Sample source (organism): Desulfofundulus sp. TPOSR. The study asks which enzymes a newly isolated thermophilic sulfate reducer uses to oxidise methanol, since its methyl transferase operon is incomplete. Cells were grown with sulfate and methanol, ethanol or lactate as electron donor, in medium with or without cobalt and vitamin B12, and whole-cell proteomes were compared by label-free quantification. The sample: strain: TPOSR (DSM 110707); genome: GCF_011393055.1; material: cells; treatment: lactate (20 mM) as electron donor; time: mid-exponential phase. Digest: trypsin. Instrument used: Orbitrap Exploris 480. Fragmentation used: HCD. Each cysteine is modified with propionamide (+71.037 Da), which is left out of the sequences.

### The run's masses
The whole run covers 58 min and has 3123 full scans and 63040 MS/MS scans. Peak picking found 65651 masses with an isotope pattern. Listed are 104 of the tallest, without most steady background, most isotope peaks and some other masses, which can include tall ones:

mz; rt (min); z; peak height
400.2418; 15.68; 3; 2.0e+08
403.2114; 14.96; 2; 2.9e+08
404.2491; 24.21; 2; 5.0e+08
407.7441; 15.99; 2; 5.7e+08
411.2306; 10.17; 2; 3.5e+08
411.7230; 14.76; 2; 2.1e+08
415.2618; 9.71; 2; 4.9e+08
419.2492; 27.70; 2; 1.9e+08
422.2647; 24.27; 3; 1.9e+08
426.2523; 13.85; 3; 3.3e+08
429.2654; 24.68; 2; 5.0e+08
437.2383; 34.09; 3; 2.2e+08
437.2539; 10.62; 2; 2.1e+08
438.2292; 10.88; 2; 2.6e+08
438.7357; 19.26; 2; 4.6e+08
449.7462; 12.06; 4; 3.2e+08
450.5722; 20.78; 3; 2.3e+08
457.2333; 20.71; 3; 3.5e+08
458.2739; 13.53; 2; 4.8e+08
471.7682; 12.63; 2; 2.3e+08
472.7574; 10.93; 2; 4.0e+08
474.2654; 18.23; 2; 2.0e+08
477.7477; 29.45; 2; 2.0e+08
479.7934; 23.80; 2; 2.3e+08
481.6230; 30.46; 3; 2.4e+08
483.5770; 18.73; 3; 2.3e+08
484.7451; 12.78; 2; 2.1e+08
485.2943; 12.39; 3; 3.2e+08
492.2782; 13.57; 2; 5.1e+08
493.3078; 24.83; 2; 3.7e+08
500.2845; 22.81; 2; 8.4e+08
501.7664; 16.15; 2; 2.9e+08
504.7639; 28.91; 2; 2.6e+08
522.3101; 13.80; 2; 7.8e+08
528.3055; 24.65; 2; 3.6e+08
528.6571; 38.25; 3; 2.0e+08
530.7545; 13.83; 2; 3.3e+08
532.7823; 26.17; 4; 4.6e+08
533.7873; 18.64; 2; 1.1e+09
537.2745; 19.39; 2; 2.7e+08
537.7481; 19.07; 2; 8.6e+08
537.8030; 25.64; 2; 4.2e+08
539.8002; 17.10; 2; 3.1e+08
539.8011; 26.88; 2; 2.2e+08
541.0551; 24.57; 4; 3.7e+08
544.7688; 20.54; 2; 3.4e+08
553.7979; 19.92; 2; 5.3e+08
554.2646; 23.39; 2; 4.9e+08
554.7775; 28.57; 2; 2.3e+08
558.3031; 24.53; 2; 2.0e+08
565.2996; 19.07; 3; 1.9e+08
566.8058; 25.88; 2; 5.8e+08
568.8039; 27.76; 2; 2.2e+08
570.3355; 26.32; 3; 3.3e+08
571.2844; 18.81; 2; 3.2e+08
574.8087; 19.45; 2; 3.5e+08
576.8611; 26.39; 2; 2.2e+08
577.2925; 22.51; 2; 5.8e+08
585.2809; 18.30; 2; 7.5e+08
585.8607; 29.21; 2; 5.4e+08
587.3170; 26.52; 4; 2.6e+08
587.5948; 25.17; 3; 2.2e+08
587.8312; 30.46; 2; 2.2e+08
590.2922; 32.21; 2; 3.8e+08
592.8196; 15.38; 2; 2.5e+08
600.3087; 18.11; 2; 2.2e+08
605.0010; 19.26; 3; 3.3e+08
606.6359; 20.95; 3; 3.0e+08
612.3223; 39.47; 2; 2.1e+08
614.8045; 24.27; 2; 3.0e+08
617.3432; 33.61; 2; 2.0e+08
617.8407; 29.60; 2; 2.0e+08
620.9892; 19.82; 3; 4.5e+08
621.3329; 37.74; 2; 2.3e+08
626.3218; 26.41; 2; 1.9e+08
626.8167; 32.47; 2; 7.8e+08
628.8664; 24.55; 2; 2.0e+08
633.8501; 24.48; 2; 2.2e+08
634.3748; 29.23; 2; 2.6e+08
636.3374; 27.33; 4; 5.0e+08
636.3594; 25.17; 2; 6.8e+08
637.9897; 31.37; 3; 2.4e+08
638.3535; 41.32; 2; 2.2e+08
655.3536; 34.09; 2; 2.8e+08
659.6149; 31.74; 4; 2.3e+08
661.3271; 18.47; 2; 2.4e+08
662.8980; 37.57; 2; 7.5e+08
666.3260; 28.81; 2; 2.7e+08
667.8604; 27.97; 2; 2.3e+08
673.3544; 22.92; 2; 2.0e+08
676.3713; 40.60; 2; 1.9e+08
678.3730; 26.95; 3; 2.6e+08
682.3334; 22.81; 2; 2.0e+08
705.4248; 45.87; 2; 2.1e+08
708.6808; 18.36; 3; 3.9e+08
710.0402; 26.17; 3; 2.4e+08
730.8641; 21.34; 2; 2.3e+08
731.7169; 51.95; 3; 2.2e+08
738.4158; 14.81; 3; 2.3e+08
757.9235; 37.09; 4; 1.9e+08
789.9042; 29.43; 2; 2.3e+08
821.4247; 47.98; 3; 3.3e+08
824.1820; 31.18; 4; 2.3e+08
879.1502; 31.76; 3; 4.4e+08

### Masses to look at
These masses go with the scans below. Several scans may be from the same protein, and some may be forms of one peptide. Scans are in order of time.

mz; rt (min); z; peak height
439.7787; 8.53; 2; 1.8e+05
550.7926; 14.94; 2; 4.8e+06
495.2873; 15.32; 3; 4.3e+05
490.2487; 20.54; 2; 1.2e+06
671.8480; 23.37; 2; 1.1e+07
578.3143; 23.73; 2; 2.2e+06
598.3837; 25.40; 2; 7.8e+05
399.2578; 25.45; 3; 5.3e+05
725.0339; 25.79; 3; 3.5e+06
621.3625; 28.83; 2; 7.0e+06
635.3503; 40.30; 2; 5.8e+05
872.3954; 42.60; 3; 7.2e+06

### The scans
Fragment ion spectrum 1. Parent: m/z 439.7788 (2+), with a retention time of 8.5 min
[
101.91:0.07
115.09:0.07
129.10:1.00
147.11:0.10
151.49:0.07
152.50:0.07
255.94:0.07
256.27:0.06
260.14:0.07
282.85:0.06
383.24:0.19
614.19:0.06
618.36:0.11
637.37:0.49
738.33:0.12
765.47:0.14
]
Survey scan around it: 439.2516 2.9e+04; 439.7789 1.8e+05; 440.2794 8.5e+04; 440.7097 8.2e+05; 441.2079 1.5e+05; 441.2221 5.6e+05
Candidate peptides: none found

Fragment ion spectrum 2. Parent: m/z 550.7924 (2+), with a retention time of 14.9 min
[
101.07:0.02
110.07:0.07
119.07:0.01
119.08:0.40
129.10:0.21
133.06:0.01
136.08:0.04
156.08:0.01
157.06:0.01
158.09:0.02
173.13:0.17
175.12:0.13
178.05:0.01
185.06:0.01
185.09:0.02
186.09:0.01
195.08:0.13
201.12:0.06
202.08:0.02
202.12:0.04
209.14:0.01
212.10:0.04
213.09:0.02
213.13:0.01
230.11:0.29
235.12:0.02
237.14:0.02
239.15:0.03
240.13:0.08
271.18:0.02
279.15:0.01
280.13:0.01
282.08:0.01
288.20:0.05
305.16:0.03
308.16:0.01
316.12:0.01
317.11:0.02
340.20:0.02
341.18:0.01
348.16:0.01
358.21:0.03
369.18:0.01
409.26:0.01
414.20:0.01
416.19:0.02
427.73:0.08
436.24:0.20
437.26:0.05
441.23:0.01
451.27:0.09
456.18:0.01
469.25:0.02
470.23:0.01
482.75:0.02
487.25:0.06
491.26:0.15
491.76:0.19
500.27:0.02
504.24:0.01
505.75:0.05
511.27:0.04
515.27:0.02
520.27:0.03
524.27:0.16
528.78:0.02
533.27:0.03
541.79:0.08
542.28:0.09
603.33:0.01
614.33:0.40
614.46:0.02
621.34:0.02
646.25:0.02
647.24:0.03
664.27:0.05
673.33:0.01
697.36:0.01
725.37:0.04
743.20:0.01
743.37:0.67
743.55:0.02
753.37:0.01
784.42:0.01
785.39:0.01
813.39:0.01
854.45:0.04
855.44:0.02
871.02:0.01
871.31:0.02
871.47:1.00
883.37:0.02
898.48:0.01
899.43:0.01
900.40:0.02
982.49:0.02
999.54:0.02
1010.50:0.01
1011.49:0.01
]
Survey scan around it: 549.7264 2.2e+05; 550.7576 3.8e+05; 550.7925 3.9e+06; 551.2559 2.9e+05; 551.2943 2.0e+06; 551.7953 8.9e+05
Candidate peptides:
#1 TQKEYYLR - 0.99
From: Lon protease (lon, A0A1M6FKV4, Desulfofundulus thermosubterraneus)
Peak annotations: 101.07: imm(Q), 136.08: imm(Y), 158.09: y1-NH3, 175.12: y1, 202.12: a2, 212.10: b2-H2O, 213.09: b2-NH3, 230.11: b2, 271.18: y2-NH3, 288.20: y2, 340.20: b3-H2O, 341.18: b3-NH3, 358.21: b3, 427.73: y6-NH3++, 436.24: y6++, 451.27: y3, 456.18: internal EYY, 469.25: b4-H2O, 470.23: b4-NH3, 487.25: b4, 491.26: y7-H2O++, 491.76: y7-NH3++, 500.27: y7++, 541.79: precursor-H2O++, 542.28: precursor-NH3++, 614.33: y4, 725.37: y5-H2O, 743.37: y5, 813.39: b6, 854.45: y6-NH3, 871.47: y6, 982.49: y7-NH3

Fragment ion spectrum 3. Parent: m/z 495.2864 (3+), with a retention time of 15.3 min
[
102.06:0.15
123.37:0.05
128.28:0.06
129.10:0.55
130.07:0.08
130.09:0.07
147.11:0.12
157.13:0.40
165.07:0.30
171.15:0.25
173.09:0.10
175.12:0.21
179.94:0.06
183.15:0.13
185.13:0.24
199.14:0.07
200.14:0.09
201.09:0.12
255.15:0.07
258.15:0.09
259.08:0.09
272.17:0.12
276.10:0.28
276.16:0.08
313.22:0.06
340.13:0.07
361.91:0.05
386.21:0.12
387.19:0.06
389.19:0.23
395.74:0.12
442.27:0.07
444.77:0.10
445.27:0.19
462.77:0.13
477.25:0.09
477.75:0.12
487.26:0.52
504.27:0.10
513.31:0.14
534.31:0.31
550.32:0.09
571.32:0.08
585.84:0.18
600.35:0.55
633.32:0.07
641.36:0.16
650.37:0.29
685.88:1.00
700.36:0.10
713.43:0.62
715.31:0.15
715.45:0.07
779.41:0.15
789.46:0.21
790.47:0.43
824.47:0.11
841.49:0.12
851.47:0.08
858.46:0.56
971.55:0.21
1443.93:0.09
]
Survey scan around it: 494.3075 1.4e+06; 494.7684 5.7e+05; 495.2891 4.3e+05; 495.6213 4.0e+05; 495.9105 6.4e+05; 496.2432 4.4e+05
Candidate peptides:
#1 IAEAKLPKEVEEK - 0.99
From: Lon protease (lon, A0A1M6FKV4, Desulfofundulus thermosubterraneus)
Peak annotations: 102.06: imm(E), 129.10: y1-H2O, 130.09: y1-NH3, 147.11: y1, 157.13: a2, 185.13: b2, 258.15: y2-H2O, 276.16: y2, 313.22: internal AKL, 387.19: y3-H2O, 442.27: internal EAKL, 504.27: y4, 513.31: b5, 550.32: y9++, 585.84: y10++, 641.36: y11-H2O++, 650.37: y11++, 685.88: y12++, 858.46: y7, 971.55: y8

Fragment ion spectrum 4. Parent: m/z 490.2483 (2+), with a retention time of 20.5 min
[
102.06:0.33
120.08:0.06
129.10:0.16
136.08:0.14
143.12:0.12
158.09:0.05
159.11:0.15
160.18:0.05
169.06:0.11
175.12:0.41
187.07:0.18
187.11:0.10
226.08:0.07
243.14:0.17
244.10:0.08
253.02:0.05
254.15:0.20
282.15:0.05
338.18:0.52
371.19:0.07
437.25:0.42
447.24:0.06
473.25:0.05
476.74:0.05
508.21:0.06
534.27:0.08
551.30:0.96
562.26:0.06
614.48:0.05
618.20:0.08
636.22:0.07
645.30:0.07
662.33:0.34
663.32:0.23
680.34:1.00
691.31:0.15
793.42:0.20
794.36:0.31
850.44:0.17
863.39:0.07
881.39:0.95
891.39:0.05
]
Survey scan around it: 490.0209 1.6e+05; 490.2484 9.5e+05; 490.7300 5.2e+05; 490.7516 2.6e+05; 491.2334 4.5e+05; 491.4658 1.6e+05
Candidate peptides:
#1 EGLDQVYR - 0.99
From: Nuclease SbcCD subunit D (sbcD, A0A6N7ISB3, Desulfofundulus thermobenzoicus)
Peak annotations: 102.06: a1, 136.08: imm(Y), 158.09: y1-NH3, 169.06: b2-H2O, 175.12: y1, 187.07: b2, 244.10: internal DQ, 282.15: b3-H2O, 338.18: y2, 437.25: y3, 662.33: y5-H2O, 680.34: y5, 793.42: y6, 850.44: y7

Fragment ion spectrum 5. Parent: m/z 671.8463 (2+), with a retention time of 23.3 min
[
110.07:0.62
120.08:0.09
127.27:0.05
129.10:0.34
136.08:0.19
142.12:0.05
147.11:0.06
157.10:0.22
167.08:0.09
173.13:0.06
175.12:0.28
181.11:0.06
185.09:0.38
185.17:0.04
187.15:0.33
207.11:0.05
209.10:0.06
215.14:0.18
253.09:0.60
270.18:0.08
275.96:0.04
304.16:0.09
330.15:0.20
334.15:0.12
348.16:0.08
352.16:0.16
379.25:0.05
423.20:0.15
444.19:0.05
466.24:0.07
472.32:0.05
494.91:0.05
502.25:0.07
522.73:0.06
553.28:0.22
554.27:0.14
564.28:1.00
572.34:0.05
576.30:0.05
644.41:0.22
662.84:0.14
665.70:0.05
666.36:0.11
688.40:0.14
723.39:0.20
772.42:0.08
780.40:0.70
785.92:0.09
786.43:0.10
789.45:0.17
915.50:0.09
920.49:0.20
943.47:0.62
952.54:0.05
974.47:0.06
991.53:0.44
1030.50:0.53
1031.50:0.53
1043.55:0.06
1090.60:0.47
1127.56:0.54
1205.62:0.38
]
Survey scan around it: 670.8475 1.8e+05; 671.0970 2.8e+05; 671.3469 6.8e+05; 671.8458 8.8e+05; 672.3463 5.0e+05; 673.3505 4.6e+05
Candidate peptides:
#1 HDVAMTGEITLR - 0.99
From: Lon protease (lon, A0A1M6FKV4, Desulfofundulus thermosubterraneus)
Peak annotations: 110.07: imm(H), 175.12: y1, 253.09: b2, 334.15: b3-H2O, 352.16: b3, 423.20: b4, 662.84: precursor-H2O++, 688.40: y6, 772.42: y7-NH3, 789.45: y7, 920.49: y8, 991.53: y9, 1090.60: y10, 1205.62: y11
Probably co-isolated: LTPSYGGISYQR (2+, m/z 671.35): 215.14: b2, 466.24: y3, 553.28: y4, 666.36: y5, 780.40: y7, 943.47: y8, 1030.50: y9, 1127.56: y10

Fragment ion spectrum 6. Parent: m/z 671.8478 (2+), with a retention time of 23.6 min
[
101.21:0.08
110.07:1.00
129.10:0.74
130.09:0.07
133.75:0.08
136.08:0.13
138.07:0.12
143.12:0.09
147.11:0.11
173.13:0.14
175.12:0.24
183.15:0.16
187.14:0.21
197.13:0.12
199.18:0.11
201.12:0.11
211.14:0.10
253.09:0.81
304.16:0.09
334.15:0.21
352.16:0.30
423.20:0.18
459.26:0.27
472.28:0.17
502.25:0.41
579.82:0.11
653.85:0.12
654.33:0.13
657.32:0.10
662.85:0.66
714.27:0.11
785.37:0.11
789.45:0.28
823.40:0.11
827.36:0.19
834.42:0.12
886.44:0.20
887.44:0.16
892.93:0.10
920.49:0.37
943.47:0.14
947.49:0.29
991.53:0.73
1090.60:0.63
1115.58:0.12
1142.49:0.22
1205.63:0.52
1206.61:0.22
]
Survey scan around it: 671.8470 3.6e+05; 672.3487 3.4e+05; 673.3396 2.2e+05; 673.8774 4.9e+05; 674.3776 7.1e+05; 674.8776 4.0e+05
Same precursor as scan 5 and at about the same time. Shared peaks include that scan's b3, b4, y1, y7, y8, y9, y10 and y11.
Candidate peptides:
#1 HDVAMTGEITLR - 0.99
From: Lon protease (lon, A0A1M6FKV4, Desulfofundulus thermosubterraneus)
Peak annotations: 110.07: imm(H), 175.12: y1, 253.09: b2, 334.15: b3-H2O, 352.16: b3, 423.20: b4, 789.45: y7, 920.49: y8, 991.53: y9, 1090.60: y10, 1205.63: y11

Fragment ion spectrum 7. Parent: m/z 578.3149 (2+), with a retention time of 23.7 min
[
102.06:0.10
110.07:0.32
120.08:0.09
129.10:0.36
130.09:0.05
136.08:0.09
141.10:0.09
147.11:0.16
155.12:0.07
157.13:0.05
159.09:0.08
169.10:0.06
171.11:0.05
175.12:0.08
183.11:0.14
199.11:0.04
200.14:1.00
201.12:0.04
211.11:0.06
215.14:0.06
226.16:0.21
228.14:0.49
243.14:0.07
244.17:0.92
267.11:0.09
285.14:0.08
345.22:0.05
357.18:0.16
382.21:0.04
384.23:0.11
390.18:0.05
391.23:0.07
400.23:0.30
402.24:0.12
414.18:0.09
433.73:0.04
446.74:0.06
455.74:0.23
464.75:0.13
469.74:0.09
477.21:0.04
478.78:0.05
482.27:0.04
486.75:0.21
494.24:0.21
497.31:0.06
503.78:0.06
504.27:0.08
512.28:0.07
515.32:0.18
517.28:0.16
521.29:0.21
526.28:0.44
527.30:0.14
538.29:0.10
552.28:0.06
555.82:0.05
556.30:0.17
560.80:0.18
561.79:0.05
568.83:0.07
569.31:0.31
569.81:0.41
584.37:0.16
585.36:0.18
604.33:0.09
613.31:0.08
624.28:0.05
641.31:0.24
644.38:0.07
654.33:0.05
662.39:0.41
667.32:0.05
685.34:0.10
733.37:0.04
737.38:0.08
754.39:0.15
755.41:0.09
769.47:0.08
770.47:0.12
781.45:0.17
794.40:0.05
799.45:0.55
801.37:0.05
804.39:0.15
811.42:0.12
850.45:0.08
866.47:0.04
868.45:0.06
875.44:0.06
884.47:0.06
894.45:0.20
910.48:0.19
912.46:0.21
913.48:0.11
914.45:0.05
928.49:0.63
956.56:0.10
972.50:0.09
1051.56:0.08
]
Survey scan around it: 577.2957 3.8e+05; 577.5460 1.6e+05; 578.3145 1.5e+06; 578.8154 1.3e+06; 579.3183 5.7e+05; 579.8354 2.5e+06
Candidate peptides:
#1 NLEHFLGTPK - 0.99
From: Lon protease (lon, A0A1M6FKV4, Desulfofundulus thermosubterraneus)
Peak annotations: 102.06: imm(E), 110.07: imm(H), 120.08: imm(F), 129.10: y1-H2O, 130.09: y1-NH3, 147.11: y1, 171.11: internal LG, 199.11: internal TP, 200.14: a2, 211.11: b2-NH3, 215.14: internal LE-CO, 226.16: y2-H2O, 228.14: b2, 243.14: internal LE, 244.17: y2, 267.11: internal EH, 357.18: b3, 384.23: y4-H2O, 391.23: y7-H2O++, 400.23: y7++, 402.24: y4, 414.18: internal EHF, 455.74: y8-H2O++, 464.75: y8++, 477.21: b4-NH3, 494.24: b4, 497.31: y5-H2O, 512.28: y9-H2O++, 515.32: y5, 521.29: y9++, 569.31: precursor-H2O++, 569.81: precursor-NH3++, 613.31: a5, 624.28: b5-NH3, 641.31: b5, 644.38: y6-H2O, 662.39: y6, 754.39: b6, 799.45: y7, 811.42: b7, 884.47: a8, 894.45: b8-H2O, 910.48: y8-H2O, 912.46: b8, 928.49: y8

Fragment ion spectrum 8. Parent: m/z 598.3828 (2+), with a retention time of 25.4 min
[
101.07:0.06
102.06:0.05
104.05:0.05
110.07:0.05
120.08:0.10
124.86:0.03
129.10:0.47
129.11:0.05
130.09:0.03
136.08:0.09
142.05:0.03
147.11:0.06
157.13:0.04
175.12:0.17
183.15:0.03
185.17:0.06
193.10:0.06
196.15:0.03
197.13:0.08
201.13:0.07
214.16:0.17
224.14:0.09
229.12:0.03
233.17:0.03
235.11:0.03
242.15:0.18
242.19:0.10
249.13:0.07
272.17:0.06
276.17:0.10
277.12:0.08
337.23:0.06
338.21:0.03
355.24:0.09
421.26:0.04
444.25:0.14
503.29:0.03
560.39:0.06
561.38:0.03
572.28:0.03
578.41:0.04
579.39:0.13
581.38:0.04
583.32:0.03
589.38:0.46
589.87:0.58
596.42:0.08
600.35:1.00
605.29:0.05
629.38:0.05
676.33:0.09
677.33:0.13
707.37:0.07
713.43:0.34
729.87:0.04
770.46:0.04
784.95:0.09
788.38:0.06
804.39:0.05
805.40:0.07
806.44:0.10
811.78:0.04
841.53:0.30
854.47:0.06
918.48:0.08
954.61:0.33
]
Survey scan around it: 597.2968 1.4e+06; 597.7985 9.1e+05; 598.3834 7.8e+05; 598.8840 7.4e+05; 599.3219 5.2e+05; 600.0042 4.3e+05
Candidate peptides:
#1 QLLKLPGGTIR - 0.99
From: Lon protease (lon, A0A1M6FKV4, Desulfofundulus thermosubterraneus)
Peak annotations: 101.07: a1, 129.11: imm(R), 175.12: y1, 214.16: a2, 224.14: b2-H2O, 242.15: b2, 242.19: internal LK, 337.23: b3-H2O, 338.21: b3-NH3, 355.24: b3, 421.26: y8++, 578.41: b5-H2O, 579.39: b5-NH3, 583.32: y6-NH3, 589.38: precursor-H2O++, 589.87: precursor-NH3++, 596.42: b5, 600.35: y6, 713.43: y7, 841.53: y8, 954.61: y9

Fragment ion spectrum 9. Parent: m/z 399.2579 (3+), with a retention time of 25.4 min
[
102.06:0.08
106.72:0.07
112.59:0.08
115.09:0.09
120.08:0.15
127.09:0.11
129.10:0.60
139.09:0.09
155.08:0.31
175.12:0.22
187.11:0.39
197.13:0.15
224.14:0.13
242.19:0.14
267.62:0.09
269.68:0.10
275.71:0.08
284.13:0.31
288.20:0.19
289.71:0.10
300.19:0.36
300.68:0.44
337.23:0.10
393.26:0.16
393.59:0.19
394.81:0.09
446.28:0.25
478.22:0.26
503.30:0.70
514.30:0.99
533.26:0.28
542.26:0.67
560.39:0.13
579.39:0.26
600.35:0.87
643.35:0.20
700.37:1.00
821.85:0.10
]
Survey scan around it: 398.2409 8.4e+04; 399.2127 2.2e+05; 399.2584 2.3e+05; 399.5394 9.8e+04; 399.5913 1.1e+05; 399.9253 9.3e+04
Candidate peptides:
#1 QLLKLPGGTIR - 0.99
From: Lon protease (lon, A0A1M6FKV4, Desulfofundulus thermosubterraneus)
Peak annotations: 175.12: y1, 224.14: b2-H2O, 288.20: y2, 289.71: b5-H2O++, 300.68: y6++, 337.23: b3-H2O, 393.26: precursor-H2O+++, 393.59: precursor-NH3+++, 446.28: y4, 503.30: y5, 579.39: b5-NH3, 600.35: y6

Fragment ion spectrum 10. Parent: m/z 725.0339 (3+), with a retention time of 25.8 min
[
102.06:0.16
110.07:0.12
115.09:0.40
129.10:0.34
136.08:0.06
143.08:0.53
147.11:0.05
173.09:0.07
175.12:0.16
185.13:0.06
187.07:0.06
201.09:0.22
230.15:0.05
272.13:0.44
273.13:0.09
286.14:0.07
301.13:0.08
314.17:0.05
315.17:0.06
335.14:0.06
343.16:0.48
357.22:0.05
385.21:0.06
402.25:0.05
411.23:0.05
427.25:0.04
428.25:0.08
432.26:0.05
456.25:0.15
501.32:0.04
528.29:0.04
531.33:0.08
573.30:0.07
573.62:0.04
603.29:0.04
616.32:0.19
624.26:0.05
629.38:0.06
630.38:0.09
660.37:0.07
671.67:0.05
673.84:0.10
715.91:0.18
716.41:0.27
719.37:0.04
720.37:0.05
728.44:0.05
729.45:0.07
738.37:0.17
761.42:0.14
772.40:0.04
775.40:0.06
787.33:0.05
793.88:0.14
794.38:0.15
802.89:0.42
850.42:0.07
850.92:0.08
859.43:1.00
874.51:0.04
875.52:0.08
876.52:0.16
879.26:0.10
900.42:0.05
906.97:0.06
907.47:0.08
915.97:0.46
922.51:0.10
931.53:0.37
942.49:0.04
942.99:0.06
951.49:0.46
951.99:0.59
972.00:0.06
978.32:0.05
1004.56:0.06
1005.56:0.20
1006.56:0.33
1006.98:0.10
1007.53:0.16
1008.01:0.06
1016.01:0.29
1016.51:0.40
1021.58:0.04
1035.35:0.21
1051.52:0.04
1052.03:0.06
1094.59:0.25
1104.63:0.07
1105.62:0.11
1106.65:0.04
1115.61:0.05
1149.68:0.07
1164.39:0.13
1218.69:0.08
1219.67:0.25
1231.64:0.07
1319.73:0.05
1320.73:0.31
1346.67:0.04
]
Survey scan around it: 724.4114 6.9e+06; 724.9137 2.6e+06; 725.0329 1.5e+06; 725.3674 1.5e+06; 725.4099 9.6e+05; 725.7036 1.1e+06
Candidate peptides: no peptide assigned

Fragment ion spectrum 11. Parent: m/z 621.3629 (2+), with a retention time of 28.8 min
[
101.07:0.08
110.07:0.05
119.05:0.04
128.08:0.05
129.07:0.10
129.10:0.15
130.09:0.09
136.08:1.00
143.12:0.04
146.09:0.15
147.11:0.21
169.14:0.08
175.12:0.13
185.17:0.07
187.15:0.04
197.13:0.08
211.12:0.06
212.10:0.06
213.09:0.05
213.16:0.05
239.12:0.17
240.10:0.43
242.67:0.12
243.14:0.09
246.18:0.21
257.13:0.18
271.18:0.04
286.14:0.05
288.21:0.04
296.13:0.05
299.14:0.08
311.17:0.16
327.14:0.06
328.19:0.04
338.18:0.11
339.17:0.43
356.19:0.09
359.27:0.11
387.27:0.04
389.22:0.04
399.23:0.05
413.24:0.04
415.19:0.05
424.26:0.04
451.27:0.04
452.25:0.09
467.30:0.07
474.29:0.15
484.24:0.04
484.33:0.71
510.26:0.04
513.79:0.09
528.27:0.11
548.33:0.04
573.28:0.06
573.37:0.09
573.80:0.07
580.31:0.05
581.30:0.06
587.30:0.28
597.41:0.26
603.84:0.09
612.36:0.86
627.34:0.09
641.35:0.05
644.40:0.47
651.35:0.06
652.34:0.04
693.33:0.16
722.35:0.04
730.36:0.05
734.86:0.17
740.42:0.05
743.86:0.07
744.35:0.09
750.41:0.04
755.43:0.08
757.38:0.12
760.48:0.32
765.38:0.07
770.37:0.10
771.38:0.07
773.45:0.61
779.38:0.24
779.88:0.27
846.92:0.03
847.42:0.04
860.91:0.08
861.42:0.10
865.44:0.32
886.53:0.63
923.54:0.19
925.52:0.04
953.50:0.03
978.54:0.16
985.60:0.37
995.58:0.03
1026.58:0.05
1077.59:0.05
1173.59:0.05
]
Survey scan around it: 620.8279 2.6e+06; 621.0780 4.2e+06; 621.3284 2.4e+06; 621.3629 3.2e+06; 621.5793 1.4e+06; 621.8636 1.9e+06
Candidate peptides:
#1 QQVLEAVDIVK - 0.99
From: Lon protease (lon, A0A1M6FKV4, Desulfofundulus thermosubterraneus)
Peak annotations: 101.07: a1, 129.10: y1-H2O, 130.09: y1-NH3, 147.11: y1, 185.17: internal VL-CO, 213.16: internal VL, 239.12: b2-H2O, 240.10: b2-NH3, 243.14: internal LE, 246.18: y2, 257.13: b2, 286.14: internal AVD, 328.19: internal VDI, 338.18: b3-H2O, 339.17: b3-NH3, 356.19: b3, 359.27: y3, 399.23: internal AVDI, 413.24: internal VLEA, 415.19: internal EAVD, 451.27: b4-H2O, 452.25: b4-NH3, 474.29: y4, 548.33: y10-H2O++, 573.37: y5, 580.31: b5-H2O, 581.30: b5-NH3, 612.36: precursor-H2O++, 644.40: y6, 651.35: b6-H2O, 755.43: y7-H2O, 773.45: y7, 865.44: b8-H2O, 886.53: y8, 978.54: b9-H2O, 985.60: y9, 1077.59: b10-H2O
Probably co-isolated: RYGKDHPVGYPDTAYYLPVIR (4+, m/z 620.83): 175.12: y1, 288.21: y2, 387.27: y3, 484.33: y4, 597.41: y5, 757.38: b6, 760.48: y6, 923.54: y7, 953.50: b8, 1173.59: b10

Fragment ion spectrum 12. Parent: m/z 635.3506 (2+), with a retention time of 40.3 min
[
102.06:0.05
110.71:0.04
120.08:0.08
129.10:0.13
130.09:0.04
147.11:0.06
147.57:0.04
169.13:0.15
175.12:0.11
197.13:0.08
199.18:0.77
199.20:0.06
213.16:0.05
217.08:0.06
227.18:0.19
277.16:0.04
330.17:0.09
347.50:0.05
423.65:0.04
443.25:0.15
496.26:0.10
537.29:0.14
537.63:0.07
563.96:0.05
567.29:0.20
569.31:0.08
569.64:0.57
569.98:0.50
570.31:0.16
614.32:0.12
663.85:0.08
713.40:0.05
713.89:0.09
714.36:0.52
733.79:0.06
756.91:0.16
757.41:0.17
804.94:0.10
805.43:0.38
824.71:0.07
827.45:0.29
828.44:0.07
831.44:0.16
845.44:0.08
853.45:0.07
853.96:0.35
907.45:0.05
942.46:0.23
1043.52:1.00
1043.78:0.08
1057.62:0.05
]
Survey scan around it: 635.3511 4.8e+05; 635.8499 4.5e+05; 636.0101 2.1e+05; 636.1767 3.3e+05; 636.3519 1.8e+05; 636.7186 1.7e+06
Candidate peptides:
#1 LITDIFAYASR - 0.99
From: Methylmalonyl-CoA mutase (GFC01_06205, A0A6N7IQJ7, Desulfofundulus thermobenzoicus)
Peak annotations: 120.08: imm(F), 175.12: y1, 199.18: a2, 217.08: internal TD, 227.18: b2, 330.17: internal ITD, 443.25: b4, 496.26: y4, 567.29: y5, 714.36: y6, 827.45: y7, 942.46: y8, 1043.52: y9

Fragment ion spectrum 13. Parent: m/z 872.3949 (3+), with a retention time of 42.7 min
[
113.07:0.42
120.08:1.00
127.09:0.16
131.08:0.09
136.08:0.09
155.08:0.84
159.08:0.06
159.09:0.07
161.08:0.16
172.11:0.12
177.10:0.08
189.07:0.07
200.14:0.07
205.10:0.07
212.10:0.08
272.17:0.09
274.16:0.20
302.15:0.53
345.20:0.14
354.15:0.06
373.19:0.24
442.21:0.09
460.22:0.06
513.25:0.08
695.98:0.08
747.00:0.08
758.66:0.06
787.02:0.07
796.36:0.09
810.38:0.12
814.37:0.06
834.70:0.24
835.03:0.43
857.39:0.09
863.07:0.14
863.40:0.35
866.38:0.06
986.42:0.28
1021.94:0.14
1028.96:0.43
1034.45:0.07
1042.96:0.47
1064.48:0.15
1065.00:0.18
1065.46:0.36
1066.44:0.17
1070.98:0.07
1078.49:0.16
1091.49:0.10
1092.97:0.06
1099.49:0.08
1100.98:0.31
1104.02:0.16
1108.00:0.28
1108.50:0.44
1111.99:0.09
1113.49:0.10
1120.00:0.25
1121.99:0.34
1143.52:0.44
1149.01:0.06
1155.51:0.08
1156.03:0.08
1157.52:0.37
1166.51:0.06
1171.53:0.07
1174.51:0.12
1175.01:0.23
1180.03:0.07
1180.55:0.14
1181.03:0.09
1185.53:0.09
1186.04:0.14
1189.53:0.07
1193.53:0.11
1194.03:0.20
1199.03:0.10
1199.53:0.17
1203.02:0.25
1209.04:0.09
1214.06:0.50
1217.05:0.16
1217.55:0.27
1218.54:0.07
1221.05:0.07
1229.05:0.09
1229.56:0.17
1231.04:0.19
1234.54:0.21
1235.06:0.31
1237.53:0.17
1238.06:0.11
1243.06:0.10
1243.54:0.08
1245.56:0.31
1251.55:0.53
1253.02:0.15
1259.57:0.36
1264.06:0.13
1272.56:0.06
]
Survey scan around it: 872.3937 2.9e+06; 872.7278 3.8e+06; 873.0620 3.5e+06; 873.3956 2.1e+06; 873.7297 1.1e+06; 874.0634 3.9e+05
Candidate peptides: no peptide assigned

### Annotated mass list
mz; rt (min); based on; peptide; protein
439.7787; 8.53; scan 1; unknown; -
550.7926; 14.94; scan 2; TQKEYYLR; lon
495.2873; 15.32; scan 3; IAEAKLPKEVEEK; lon
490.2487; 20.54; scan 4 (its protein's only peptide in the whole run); EGLDQVYR; sbcD (rests on one peptide)
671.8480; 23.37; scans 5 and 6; HDVAMTGEITLR; lon
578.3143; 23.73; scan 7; NLEHFLGTPK; lon
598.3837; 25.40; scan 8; QLLKLPGGTIR; lon
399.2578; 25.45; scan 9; QLLKLPGGTIR; lon
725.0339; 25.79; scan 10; unknown; -
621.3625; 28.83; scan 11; QQVLEAVDIVK; lon
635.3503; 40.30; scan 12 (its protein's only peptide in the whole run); LITDIFAYASR; Methylmalonyl-CoA mutase (A0A6N7IQJ7) (rests on one peptide)
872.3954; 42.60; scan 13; unknown; -

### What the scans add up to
- Scans 2, 3, 5, 6, 7, 8, 9 and 11: 6 peptides of Lon protease (lon, A0A1M6FKV4, Desulfofundulus thermosubterraneus). These scans cover residues 76-86, 178-188, 221-228, 255-267, 571-580 and 696-707 of its 811 residues.